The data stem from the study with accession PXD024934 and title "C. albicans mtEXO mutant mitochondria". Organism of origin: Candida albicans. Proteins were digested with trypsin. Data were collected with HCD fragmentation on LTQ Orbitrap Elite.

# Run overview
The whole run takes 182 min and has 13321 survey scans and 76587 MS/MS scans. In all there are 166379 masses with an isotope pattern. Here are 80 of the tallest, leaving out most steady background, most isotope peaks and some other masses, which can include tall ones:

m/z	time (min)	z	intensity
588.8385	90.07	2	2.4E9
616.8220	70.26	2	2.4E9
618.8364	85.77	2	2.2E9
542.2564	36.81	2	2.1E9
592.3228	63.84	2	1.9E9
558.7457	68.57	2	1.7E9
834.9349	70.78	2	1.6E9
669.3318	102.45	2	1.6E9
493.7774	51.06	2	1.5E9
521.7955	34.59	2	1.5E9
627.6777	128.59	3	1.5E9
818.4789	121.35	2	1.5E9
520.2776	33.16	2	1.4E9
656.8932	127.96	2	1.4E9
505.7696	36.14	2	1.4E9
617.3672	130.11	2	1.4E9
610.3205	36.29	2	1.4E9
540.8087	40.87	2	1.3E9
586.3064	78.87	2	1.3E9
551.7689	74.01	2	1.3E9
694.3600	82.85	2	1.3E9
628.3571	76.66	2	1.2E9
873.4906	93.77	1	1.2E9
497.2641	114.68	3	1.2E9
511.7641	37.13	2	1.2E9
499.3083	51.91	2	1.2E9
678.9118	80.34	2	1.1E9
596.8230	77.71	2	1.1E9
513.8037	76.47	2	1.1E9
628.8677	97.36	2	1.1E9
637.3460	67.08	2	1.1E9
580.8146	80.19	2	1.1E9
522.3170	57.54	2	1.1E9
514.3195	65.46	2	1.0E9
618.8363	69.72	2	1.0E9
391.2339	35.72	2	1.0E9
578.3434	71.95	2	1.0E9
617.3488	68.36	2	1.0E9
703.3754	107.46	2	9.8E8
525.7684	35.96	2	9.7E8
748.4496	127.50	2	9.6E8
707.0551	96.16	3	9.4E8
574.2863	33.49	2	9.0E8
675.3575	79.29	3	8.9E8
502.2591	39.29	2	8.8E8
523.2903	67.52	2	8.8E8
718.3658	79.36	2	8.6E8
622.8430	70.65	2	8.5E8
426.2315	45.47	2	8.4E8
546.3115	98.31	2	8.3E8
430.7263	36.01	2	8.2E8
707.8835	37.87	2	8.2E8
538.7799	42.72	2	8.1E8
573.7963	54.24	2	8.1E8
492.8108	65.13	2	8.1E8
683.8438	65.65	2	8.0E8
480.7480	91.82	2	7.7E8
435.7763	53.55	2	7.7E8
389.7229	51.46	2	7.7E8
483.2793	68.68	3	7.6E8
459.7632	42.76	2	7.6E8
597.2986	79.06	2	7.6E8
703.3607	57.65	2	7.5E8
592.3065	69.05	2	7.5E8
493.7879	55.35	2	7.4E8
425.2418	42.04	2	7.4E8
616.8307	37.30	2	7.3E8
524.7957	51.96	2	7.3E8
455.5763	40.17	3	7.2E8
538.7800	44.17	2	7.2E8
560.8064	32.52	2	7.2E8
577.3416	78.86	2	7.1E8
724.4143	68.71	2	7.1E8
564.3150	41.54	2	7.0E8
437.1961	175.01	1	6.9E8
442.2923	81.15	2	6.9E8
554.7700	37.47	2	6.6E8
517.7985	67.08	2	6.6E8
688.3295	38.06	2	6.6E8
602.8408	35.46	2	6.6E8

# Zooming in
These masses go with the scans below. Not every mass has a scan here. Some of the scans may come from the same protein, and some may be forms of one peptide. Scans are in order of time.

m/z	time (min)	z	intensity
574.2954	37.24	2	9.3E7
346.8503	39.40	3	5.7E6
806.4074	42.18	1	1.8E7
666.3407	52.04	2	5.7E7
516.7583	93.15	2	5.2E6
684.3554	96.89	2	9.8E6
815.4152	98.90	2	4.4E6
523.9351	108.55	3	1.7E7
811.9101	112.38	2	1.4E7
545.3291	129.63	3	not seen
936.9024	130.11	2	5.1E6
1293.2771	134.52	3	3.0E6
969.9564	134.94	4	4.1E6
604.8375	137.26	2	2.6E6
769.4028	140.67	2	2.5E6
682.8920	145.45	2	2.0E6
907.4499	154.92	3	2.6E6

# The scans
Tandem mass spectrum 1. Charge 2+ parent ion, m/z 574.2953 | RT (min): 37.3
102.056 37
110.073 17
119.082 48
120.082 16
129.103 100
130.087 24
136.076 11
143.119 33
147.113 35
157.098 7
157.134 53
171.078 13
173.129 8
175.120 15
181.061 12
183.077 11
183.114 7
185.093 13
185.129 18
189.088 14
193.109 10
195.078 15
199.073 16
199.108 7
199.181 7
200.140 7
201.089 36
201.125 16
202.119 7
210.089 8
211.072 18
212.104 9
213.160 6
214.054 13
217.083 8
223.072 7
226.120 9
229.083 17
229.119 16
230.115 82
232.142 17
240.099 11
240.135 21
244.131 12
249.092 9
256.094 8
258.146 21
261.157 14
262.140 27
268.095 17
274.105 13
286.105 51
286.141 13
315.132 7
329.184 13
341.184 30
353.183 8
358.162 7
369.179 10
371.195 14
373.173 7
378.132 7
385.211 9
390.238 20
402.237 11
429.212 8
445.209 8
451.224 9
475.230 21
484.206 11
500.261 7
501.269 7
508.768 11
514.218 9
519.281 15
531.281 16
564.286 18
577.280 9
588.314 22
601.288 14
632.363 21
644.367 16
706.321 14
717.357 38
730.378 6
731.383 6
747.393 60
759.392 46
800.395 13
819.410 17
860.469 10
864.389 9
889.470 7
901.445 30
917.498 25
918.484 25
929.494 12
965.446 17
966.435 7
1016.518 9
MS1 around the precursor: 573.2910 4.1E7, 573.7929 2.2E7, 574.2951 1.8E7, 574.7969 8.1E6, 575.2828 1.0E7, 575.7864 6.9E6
Marked peaks:
147.113  y1 +K
261.157  y2 +N
577.280  y5 +ANM
706.321  y6 +E
819.410  y7 +I
918.484  y8 +V
230.115  b2 +TQ
329.184  b3 +V
129.103  y1-H2O
130.087  y1-NH3
244.131  y2-NH3
901.445  y8-NH3
451.224  y8-NH3^2+
212.104  b2-H2O
202.119  a2
102.056  immonium E
Best match: TQVIEANMNK, firm, 99%
From: Small ribosomal subunit protein mS23 (RSM25, Q5AQ57)

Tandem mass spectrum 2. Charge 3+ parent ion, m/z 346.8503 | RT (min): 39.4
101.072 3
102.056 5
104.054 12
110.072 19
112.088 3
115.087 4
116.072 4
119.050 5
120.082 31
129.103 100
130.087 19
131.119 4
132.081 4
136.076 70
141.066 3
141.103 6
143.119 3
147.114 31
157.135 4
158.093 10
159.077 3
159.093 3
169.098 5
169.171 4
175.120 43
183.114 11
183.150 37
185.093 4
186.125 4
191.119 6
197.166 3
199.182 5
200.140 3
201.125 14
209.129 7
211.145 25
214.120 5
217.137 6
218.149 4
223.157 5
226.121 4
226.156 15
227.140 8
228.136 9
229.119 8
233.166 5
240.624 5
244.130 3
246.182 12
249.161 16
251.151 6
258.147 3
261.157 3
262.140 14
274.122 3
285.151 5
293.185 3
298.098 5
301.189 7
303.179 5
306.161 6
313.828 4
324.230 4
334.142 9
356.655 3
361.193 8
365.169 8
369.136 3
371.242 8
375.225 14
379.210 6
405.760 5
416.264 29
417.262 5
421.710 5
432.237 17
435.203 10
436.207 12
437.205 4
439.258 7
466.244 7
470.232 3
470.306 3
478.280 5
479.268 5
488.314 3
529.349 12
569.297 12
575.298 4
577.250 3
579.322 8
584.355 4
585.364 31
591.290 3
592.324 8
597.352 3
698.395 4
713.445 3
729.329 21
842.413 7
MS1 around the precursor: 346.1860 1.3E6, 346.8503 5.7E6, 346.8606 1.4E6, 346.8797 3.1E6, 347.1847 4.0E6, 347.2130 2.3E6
Marked peaks:
175.120  y1 +R
432.237  y3 +AW
569.297  y4 +H
285.151  y4^2+
729.329  y5 +C(+57.02)
365.169  y5^2+
842.413  y6 +I
421.710  y6^2+
470.232  y7^2+ +P
313.828  y7^3+
158.093  y1-NH3
356.655  y5-NH3^2+
110.072  immonium H
112.088  immonium R-NH3
159.093  immonium W
Best match: VPIC(+57.02)HAWR, firm, 99%
From: mRNA-binding protein (CAALFM_C701030CA, A0A1D8PQQ7)

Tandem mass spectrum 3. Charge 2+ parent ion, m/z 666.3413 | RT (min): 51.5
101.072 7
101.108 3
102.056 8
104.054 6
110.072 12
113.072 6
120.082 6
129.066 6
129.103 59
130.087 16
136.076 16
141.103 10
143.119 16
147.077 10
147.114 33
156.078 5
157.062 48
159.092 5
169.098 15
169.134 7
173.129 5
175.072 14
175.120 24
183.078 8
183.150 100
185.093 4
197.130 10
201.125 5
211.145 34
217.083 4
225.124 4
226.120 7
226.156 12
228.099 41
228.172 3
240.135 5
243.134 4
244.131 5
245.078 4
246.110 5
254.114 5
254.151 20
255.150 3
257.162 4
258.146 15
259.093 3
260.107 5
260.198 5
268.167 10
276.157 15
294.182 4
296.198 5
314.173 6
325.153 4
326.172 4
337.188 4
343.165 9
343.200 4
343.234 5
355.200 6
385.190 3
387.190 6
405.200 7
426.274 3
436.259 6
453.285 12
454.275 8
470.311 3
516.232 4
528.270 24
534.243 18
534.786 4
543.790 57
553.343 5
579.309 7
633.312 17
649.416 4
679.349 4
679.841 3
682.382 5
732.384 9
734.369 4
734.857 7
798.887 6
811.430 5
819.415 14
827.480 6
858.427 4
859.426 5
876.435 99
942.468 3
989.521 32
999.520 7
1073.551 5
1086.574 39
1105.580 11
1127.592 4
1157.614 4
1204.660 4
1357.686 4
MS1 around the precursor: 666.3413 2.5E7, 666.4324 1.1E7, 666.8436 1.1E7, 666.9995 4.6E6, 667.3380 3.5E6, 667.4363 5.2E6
Marked peaks:
147.114  y1 +K
276.157  y2 +E
405.200  y3 +E
534.243  y4 +E
633.312  y5 +V
732.384  y6 +V
819.415  y7 +S
876.435  y8 +G
989.521  y9 +I
1086.574  y10 +P
543.790  y10^2+
1157.614  y11 +A
579.309  y11^2+
175.072  b2 +SS
246.110  b3 +A
343.165  b4 +P
129.103  y1-H2O
130.087  y1-NH3
258.146  y2-H2O
387.190  y3-H2O
516.232  y4-H2O
858.427  y8-H2O
534.786  y10-H2O^2+
157.062  b2-H2O
228.099  b3-H2O
325.153  b4-H2O
147.077  a2
141.103  internal AP-CO
169.098  internal AP
183.150  internal PI-CO
211.145  internal PI
226.120  internal GSV-H2O
244.131  internal GSV
259.093  internal EE
268.167  internal PIG
343.200  internal GSVV
355.200  internal PIGS
101.108  immonium K
102.056  immonium E
Best match: SSAPIGSVVEEEK, firm, 99%
From: Small ribosomal subunit protein mS23 (RSM25, Q5AQ57)

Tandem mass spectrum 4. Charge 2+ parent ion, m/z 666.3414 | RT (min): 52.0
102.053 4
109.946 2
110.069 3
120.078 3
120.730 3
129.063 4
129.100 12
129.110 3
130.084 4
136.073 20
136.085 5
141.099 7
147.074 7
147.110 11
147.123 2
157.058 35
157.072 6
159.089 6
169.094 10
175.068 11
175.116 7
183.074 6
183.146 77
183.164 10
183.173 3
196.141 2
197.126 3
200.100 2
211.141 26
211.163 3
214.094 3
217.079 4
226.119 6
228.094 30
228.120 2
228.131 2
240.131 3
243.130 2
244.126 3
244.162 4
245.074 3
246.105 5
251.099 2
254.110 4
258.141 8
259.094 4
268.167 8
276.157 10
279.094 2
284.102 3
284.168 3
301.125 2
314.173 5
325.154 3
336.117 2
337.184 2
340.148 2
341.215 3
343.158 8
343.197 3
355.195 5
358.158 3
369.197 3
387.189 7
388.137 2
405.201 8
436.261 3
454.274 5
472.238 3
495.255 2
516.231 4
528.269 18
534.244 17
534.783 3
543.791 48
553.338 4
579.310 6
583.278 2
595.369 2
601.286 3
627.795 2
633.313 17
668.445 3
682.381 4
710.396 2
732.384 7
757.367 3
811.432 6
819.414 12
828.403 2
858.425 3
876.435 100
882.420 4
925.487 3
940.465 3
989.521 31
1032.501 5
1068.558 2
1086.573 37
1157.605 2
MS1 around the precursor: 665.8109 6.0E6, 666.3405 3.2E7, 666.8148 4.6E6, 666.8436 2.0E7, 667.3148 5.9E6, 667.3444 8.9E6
Same precursor as scan 3. The peaks in common include that scan's y6, y7, y8, y9, y10, y10^2+, y11 and y11^2+.
Marked peaks:
276.157  y2 +EK
405.201  y3 +E
534.244  y4 +E
633.313  y5 +V
732.384  y6 +V
819.414  y7 +S
876.435  y8 +G
989.521  y9 +I
1086.573  y10 +P
543.791  y10^2+
1157.605  y11 +A
579.310  y11^2+
387.189  y3-H2O
516.231  y4-H2O
858.425  y8-H2O
1068.558  y10-H2O
534.783  y10-H2O^2+
325.154  b4-H2O
259.094  internal EE
268.167  internal PIG
343.197  internal GSVV
388.137  internal EEE
553.338  internal PIGSVV
Best match: SSAPIGSVVEEEK, firm, 99%
From: Small ribosomal subunit protein mS23 (RSM25, Q5AQ57)

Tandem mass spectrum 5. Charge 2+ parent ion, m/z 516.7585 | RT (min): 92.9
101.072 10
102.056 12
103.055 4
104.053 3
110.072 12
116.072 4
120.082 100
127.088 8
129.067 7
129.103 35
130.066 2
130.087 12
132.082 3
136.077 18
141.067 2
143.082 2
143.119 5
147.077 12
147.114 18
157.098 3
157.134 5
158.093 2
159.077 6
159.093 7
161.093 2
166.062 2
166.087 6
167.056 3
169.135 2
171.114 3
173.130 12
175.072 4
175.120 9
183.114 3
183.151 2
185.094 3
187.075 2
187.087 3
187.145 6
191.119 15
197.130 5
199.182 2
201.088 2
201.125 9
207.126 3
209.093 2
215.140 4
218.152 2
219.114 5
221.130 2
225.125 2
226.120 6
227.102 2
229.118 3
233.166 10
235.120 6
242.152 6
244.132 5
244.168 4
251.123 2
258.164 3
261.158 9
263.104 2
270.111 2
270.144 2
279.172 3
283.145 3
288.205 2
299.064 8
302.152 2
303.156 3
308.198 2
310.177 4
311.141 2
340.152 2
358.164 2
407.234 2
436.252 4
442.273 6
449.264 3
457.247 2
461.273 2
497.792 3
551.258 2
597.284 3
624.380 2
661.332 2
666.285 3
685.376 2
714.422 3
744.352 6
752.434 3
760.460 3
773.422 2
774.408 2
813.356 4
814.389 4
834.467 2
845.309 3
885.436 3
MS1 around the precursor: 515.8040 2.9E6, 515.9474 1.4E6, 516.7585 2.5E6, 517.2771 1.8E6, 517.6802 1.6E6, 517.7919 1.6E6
Marked peaks:
147.114  y1 +K
310.177  y2 +Y
457.247  y3 +F
885.436  y7
219.114  b2 +FA
129.103  y1-H2O
130.087  y1-NH3
191.119  a2
340.152  internal ELD-H2O
358.164  internal ELD
102.056  immonium E
120.082  immonium F
136.077  immonium Y
Best match: FAELDFYK, fair, 70%; else something else, speculative, 30%
From: mRNA-binding protein (CAALFM_C701030CA, A0A1D8PQQ7), if the peptide is right

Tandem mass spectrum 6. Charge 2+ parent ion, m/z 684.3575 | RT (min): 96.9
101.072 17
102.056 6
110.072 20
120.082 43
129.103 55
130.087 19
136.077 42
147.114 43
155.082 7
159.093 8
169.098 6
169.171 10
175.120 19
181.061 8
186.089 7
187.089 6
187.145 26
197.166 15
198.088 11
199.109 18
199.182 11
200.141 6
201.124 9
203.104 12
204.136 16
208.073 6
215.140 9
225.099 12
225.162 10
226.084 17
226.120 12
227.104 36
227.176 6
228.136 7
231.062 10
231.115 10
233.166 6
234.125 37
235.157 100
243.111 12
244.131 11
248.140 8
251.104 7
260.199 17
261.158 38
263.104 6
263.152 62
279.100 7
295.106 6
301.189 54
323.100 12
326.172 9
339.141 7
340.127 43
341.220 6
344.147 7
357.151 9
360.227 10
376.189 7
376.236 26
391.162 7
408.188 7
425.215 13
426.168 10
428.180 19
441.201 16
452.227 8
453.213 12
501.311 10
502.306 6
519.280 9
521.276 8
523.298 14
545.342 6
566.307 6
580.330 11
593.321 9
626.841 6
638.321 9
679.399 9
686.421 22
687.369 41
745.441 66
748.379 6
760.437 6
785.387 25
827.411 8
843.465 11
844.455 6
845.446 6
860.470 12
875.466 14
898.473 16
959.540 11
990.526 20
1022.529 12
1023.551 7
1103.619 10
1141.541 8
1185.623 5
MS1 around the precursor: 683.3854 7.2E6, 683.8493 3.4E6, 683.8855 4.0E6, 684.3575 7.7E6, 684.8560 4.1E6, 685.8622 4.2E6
Marked peaks:
147.114  y1 +K
261.158  y2 +N
360.227  y3 +V
523.298  y4 +Y
638.321  y5 +D
785.387  y6 +F
898.473  y7 +I
243.111  b2 +QN
357.151  b3 +N
129.103  y1-H2O
130.087  y1-NH3
244.131  y2-NH3
225.099  b2-H2O
226.084  b2-NH3
339.141  b3-H2O
340.127  b3-NH3
452.227  b4-H2O
453.213  b4-NH3
827.411  b7-H2O
101.072  a1
341.220  internal NLI
376.189  internal IFD
426.168  internal FDY
120.082  immonium F
136.077  immonium Y
Best match: QNNLIFDYVNK, firm, 99%
From: DUF1748 family protein (CAALFM_C107060CA, A0A1D8PDZ3)

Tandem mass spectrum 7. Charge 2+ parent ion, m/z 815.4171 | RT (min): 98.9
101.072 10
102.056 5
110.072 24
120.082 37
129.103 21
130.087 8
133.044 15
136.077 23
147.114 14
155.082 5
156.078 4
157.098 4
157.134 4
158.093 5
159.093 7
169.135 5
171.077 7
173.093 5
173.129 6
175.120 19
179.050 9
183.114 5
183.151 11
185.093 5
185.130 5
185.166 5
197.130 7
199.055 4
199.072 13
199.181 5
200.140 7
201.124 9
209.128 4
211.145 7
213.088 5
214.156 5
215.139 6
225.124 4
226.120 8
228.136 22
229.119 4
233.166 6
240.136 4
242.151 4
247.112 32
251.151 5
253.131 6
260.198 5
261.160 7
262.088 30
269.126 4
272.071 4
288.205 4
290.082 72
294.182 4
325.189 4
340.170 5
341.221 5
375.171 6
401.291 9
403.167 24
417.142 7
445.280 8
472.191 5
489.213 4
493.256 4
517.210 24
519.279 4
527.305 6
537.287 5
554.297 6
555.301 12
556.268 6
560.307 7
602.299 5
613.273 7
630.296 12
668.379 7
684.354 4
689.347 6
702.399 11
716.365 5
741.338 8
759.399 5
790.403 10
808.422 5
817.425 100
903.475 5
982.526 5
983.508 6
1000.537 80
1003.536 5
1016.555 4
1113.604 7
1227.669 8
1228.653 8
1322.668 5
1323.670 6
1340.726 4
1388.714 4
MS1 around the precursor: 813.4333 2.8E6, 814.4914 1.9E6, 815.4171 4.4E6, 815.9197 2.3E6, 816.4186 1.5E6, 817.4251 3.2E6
Marked peaks:
147.114  y1 +K
260.198  y2 +L
445.280  y4 +NA
560.307  y5 +D
689.347  y6 +E
790.403  y7 +T
903.475  y8 +L
1000.537  y9 +P
1227.669  y11 +NI
290.082  b2 +C(+57.02)E
403.167  b3 +I
517.210  b4 +N
630.296  b5 +I
129.103  y1-H2O
130.087  y1-NH3
982.526  y9-H2O
983.508  y9-NH3
272.071  b2-H2O
613.273  b5-NH3
133.044  a1
262.088  a2
375.171  a3
489.213  a4
602.299  a5
325.189  internal NIP
341.221  internal INI
556.268  internal PLTED
102.056  immonium E
Best match: C(+57.02)EINIPLTEDNALK, firm, 99%
From: Metallo-beta-lactamase domain-containing protein (CAALFM_C503740WA, A0A1D8PNS9)

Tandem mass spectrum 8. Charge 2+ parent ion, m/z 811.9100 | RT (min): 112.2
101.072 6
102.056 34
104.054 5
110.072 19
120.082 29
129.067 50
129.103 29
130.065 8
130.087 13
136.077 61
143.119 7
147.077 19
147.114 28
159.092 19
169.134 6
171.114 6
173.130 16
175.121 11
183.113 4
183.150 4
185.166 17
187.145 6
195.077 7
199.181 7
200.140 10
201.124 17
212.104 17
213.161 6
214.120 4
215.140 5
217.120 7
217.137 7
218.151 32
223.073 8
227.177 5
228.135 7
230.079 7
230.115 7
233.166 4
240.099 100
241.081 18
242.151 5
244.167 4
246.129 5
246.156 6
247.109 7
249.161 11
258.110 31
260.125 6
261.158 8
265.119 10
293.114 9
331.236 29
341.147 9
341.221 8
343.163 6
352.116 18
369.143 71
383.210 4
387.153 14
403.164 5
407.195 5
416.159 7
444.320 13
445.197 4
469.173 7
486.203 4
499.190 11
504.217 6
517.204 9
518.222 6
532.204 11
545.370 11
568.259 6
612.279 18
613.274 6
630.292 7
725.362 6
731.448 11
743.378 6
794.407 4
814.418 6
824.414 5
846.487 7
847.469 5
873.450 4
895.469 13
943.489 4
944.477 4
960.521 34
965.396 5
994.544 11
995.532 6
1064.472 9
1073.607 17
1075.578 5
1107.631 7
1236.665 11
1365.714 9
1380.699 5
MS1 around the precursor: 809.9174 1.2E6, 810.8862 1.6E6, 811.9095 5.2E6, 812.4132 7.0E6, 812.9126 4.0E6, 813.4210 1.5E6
Marked peaks:
147.114  y1 +K
218.151  y2 +A
331.236  y3 +I
444.320  y4 +I
545.370  y5 +T
731.448  y6 +W
960.521  y8 +ND
1073.607  y9 +I
1236.665  y10 +Y
1365.714  y11 +E
258.110  b2 +EQ
387.153  b3 +E
129.103  y1-H2O
130.087  y1-NH3
200.140  y2-H2O
201.124  y2-NH3
943.489  y8-NH3
240.099  b2-H2O
241.081  b2-NH3
369.143  b3-H2O
532.204  b4-H2O
102.056  a1
230.115  a2
187.145  internal TI-CO
199.181  internal II-CO
215.140  internal TI
227.177  internal II
228.135  internal IN
230.079  internal ND
265.119  internal EY-CO
293.114  internal EY
343.163  internal IND
403.164  internal DWT
416.159  internal NDW
517.204  internal NDWT
101.072  immonium Q
136.077  immonium Y
159.092  immonium W
Best match: EQEYINDWTIIAK, firm, 99%
From: Small ribosomal subunit protein mS23 (RSM25, Q5AQ57)

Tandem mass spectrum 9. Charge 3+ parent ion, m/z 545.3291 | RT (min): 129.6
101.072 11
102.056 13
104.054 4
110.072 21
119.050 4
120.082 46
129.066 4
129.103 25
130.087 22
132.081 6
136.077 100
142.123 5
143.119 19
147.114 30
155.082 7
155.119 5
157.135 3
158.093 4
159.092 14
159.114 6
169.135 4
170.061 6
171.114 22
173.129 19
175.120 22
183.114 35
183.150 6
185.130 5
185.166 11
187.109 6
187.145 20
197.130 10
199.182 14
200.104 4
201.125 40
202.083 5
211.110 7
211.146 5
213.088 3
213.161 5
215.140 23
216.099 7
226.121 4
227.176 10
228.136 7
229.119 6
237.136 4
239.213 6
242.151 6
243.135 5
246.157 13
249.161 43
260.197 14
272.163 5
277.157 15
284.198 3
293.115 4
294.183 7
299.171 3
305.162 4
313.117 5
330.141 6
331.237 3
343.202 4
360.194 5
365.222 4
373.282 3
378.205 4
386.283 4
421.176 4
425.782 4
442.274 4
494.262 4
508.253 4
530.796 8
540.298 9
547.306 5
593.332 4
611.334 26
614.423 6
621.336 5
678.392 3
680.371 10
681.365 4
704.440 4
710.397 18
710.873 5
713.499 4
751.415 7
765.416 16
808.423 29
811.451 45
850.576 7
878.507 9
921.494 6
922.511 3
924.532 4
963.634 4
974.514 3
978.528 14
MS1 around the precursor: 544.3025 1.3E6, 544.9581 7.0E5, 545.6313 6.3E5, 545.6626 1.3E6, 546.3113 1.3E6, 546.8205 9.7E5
Marked peaks:
147.114  y1 +K
260.197  y2 +I
373.282  y3 +L
187.145  y3^2+
614.423  y5 +LQ
713.499  y6 +V
425.782  y7^2+ +H
963.634  y8 +I
229.119  b2 +EV
921.494  b8
129.103  y1-H2O
130.087  y1-NH3
211.110  b2-H2O
102.056  a1
201.125  a2
101.072  immonium Q
110.072  immonium H
Best match: EVNSQIIHVLQLIK, firm, 99%
From: mRNA-binding protein (CAALFM_C701030CA, A0A1D8PQQ7)

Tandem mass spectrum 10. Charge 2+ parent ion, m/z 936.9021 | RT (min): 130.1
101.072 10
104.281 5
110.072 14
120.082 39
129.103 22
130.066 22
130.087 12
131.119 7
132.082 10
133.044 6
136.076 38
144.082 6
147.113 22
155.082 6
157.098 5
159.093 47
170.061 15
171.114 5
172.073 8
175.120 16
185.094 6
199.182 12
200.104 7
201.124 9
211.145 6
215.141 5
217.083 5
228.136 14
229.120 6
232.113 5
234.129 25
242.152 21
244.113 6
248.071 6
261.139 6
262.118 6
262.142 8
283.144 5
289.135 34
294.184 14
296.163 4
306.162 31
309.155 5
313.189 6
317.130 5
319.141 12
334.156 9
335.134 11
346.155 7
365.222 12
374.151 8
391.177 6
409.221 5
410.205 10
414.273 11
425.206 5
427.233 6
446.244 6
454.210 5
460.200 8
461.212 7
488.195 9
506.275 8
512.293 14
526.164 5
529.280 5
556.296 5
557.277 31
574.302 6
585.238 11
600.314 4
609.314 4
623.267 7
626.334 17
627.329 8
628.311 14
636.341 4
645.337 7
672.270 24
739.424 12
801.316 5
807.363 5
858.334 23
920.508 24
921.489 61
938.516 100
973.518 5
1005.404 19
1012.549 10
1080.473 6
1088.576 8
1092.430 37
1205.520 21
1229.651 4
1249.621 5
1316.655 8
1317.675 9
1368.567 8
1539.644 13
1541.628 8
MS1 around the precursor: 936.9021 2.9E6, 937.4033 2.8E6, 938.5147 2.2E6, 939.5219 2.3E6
Marked peaks:
147.113  y1 +K
262.142  y2 +D
425.206  y3 +Y
585.238  y4 +C(+57.02)
672.270  y5 +S
801.316  y6 +E
858.334  y7 +G
1005.404  y8 +F
1092.430  y9 +S
1205.520  y10 +L
1368.567  y11 +Y
1539.644  y13 +GN
334.156  b2 +WF
391.177  b3 +G
129.103  y1-H2O
130.087  y1-NH3
488.195  b4-NH3
306.162  a2
319.141  internal FGN
526.164  internal SC(+57.02)YD
120.082  immonium F
133.044  immonium C(cam)
136.076  immonium Y
159.093  immonium W
Best match: WFGNYLSFGESC(+57.02)YDK, firm, 99%
From: DUF1748 family protein (CAALFM_C107060CA, A0A1D8PDZ3)

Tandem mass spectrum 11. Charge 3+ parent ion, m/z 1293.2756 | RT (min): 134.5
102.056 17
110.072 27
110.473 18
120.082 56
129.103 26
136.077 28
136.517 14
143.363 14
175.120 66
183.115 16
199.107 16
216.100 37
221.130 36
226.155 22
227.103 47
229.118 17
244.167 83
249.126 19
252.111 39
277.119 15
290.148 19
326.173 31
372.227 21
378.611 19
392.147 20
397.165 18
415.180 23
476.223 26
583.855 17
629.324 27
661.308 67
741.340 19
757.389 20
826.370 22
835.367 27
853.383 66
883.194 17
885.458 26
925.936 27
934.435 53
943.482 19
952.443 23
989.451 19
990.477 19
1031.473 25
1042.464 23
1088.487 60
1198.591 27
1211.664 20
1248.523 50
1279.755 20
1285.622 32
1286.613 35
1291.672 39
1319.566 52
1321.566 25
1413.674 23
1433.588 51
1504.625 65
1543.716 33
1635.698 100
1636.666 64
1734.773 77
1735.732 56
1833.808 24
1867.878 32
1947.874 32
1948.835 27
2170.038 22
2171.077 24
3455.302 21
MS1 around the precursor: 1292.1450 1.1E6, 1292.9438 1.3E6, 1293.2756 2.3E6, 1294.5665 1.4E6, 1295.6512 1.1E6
Marked peaks:
244.167  y2 +PK
372.227  y3 +Q
629.324  y5 +QE
757.389  y6 +Q
885.458  y7 +Q
1198.591  y10 +GQQ
1285.622  y11 +S
1413.674  y12 +Q
1867.878  y16
934.435  y16^2+
1042.464  y18^2+ +SE
216.100  b2 +SQ
129.103  y1-H2O
226.155  y2-H2O
925.936  y16-NH3^2+
989.451  b9-H2O
1286.613  precursor-NH3^3+
326.173  internal PEV
392.147  internal FED
102.056  immonium E
120.082  immonium F
Best match: SQSSLFEDLLSNDNLQSEPEVEQSGQQQQQEQPK isolated at M+3, fair, 80%; else SQSSLFEDLLSNDN(+0.98)LQSEPEVEQSGQQQQQEQPK isolated at M+2, speculative, 5%; else something else, speculative, 15%
From: Small ribosomal subunit protein mS23 (RSM25, Q5AQ57)

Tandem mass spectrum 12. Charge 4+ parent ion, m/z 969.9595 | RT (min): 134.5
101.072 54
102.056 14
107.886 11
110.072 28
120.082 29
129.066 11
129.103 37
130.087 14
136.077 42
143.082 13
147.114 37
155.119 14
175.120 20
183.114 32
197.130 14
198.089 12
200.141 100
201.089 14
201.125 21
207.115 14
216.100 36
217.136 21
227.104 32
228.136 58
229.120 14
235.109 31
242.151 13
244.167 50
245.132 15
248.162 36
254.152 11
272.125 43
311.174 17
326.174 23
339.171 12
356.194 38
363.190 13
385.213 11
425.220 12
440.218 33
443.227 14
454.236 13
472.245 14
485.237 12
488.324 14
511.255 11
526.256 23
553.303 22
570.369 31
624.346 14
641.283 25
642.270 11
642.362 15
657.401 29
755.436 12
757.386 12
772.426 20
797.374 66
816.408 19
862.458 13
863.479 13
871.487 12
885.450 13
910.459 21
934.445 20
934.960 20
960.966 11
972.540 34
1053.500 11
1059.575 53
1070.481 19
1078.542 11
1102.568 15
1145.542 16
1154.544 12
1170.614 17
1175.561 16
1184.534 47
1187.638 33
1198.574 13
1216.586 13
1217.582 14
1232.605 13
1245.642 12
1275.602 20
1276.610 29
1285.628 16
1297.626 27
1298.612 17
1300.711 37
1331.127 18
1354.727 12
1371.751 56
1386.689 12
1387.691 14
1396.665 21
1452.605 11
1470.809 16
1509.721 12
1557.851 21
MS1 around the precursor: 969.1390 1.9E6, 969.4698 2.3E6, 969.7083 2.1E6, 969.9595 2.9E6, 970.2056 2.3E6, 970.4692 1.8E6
Marked peaks:
147.114  y1 +K
244.167  y2 +P
757.386  y6
885.450  y7 +Q
443.227  y7^2+
1198.574  y10 +GQQ
1285.628  y11 +S
934.445  y16^2+
216.100  b2 +SQ
129.103  y1-H2O
130.087  y1-NH3
1396.665  y12-NH3
1154.544  y20-NH3^2+
198.089  b2-H2O
485.237  b5-H2O
101.072  immonium Q
102.056  immonium E
120.082  immonium F
Best match: SQSSLFEDLLSNDNLQSEPEVEQSGQQQQQEQPK isolated at M+2, tentative, 55%; else something else, tentative, 45%
From: Small ribosomal subunit protein mS23 (RSM25, Q5AQ57), if the peptide is right

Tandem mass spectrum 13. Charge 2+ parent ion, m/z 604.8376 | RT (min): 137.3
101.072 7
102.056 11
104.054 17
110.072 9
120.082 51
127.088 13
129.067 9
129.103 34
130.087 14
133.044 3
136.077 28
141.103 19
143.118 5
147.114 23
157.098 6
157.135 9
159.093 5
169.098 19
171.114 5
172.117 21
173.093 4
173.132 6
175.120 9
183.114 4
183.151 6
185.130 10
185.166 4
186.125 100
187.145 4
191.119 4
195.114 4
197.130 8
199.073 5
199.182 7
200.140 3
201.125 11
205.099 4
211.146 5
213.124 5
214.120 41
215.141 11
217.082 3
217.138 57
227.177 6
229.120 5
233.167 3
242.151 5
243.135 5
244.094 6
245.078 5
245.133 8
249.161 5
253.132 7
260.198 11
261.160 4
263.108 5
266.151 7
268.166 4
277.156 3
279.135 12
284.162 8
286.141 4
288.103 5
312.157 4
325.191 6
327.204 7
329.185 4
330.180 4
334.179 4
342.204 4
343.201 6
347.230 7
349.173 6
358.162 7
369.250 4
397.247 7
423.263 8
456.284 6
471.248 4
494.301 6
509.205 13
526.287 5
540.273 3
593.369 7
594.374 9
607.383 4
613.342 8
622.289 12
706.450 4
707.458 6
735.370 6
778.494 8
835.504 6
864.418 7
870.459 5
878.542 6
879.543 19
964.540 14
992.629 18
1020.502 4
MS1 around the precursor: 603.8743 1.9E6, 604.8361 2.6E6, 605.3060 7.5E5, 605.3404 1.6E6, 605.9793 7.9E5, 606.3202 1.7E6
Marked peaks:
147.114  y1 +K
260.198  y2 +I
347.230  y3 +S
494.301  y4 +F
607.383  y5 +L
835.504  y7 +DI
964.540  y8 +E
245.133  b2 +MI
129.103  y1-H2O
130.087  y1-NH3
217.138  a2
342.204  internal DIL
358.162  internal IED
471.248  internal IEDI
102.056  immonium E
104.054  immonium M
120.082  immonium F
Best match: MIEDILFSIK, firm, 99%
From: mRNA-binding protein (CAALFM_C701030CA, A0A1D8PQQ7)

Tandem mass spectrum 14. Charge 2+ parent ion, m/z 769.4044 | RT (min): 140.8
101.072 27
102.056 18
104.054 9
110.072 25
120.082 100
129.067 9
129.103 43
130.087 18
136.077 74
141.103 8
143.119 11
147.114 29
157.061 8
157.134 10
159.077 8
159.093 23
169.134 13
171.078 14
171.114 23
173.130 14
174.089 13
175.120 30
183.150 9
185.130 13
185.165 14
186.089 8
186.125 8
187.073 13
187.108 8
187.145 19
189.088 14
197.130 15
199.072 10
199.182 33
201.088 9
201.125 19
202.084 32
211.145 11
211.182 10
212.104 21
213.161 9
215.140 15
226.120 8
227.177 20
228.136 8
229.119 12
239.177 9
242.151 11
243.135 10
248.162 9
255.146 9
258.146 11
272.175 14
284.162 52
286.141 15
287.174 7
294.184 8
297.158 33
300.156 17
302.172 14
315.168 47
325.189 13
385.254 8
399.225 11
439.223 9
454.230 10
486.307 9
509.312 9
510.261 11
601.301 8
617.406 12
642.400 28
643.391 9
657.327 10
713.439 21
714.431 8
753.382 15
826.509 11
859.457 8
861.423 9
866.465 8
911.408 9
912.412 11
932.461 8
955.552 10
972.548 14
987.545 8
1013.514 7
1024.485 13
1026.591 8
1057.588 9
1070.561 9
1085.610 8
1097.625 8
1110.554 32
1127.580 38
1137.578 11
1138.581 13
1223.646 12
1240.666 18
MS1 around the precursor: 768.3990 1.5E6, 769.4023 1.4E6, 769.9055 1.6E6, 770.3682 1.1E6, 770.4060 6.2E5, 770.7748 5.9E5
Marked peaks:
147.114  y1 +K
248.162  y2 +T
510.261  y4 +FD
657.327  y5 +F
1110.554  y9
1223.646  y10 +L
202.084  b2 +NS
315.168  b3 +I
129.103  y1-H2O
130.087  y1-NH3
297.158  b3-H2O
174.089  a2
287.174  a3
325.189  internal LPN
454.230  internal PNIE
601.301  internal PNIEF
102.056  immonium E
120.082  immonium F
Best match: NSILPNIEFFDTK, firm, 99%
From: mRNA-binding protein (CAALFM_C701030CA, A0A1D8PQQ7)

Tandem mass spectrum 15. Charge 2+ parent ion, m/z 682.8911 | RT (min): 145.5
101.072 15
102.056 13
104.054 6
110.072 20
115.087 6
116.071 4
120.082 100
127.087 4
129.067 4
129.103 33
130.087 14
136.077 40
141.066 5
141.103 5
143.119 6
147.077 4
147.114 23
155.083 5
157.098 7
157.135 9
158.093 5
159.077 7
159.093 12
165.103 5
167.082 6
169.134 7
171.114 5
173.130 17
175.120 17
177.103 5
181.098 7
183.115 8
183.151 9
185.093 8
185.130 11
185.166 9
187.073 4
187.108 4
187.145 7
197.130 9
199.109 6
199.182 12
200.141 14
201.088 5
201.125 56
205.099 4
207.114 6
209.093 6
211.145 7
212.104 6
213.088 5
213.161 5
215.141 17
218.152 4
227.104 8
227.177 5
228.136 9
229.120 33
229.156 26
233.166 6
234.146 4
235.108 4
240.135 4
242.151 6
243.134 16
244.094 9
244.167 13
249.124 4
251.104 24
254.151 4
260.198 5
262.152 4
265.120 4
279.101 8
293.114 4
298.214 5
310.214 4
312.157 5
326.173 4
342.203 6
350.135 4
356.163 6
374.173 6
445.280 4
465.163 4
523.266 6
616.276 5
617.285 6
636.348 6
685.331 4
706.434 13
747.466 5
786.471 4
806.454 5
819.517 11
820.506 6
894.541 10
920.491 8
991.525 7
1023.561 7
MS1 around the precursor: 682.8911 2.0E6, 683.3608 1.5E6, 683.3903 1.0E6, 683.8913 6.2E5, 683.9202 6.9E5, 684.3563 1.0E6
Marked peaks:
147.114  y1 +K
260.198  y2 +L
747.466  y7
894.541  y8 +F
229.120  b2 +DI
342.203  b3 +L
129.103  y1-H2O
130.087  y1-NH3
201.125  a2
102.056  immonium E
120.082  immonium F
Best match: DILEFTTATILK, firm, 99%
From: mRNA-binding protein (CAALFM_C701030CA, A0A1D8PQQ7)

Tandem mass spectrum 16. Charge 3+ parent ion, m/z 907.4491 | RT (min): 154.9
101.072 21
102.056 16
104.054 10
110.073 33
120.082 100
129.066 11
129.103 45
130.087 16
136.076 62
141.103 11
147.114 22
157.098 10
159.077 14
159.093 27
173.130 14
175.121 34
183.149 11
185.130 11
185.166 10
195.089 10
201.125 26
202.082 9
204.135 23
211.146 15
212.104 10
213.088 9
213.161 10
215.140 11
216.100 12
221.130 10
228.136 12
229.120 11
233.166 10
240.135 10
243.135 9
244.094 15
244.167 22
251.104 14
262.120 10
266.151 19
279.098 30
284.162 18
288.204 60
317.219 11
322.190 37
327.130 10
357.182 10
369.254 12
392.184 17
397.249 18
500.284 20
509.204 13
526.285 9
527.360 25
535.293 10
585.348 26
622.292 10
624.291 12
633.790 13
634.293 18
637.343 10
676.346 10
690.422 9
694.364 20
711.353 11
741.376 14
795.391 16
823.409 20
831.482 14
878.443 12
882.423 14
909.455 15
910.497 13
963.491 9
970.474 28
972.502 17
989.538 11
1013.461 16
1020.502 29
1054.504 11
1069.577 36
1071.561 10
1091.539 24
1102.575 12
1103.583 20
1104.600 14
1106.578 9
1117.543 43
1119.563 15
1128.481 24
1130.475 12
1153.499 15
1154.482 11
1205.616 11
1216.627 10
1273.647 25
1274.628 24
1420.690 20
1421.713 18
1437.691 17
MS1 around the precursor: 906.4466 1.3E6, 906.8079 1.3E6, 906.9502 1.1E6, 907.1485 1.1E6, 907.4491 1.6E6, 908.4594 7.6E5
Marked peaks: -
Best match: no confident match

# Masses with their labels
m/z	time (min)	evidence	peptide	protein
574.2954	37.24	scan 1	TQVIEANMNK	RSM25
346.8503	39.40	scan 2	VPIC(+57.02)HAWR	mRNA-binding protein (A0A1D8PQQ7)
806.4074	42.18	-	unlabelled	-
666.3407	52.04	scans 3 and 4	SSAPIGSVVEEEK	RSM25
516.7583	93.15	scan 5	FAELDFYK (uncertain)	mRNA-binding protein (A0A1D8PQQ7), if the peptide is right
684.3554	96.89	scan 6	QNNLIFDYVNK	DUF1748 family protein (A0A1D8PDZ3)
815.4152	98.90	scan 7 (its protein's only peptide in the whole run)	C(+57.02)EINIPLTEDNALK	Metallo-beta-lactamase domain-containing protein (A0A1D8PNS9) (rests on one peptide)
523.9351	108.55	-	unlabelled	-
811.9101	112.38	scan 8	EQEYINDWTIIAK	RSM25
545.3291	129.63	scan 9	EVNSQIIHVLQLIK	mRNA-binding protein (A0A1D8PQQ7)
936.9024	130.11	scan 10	WFGNYLSFGESC(+57.02)YDK	DUF1748 family protein (A0A1D8PDZ3)
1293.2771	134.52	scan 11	SQSSLFEDLLSNDNLQSEPEVEQSGQQQQQEQPK isolated at M+3 (uncertain)	RSM25
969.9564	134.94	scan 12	SQSSLFEDLLSNDNLQSEPEVEQSGQQQQQEQPK isolated at M+2 (uncertain)	RSM25, if the peptide is right
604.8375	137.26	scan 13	MIEDILFSIK	mRNA-binding protein (A0A1D8PQQ7)
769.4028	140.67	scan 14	NSILPNIEFFDTK	mRNA-binding protein (A0A1D8PQQ7)
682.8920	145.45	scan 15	DILEFTTATILK	mRNA-binding protein (A0A1D8PQQ7)
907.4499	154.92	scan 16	unlabelled	-

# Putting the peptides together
- Scans 1, 3, 4, 8 and 11: 4 peptides of Small ribosomal subunit protein mS23 (RSM25, Q5AQ57). These scans cover residues 220-232 and 235-291 of its 295 residues. Scan 12 may belong here too.
- Scans 2, 9, 13, 14 and 15: 5 peptides of mRNA-binding protein (CAALFM_C701030CA, A0A1D8PQQ7). These scans cover residues 225-238, 405-414, 421-432, 519-531 and 591-598 of its 1217 residues. Scan 5 may belong here too.
- Scans 6 and 10: 2 peptides of DUF1748 family protein (CAALFM_C107060CA, A0A1D8PDZ3). These scans cover residues 44-58 and 71-81 of its 103 residues.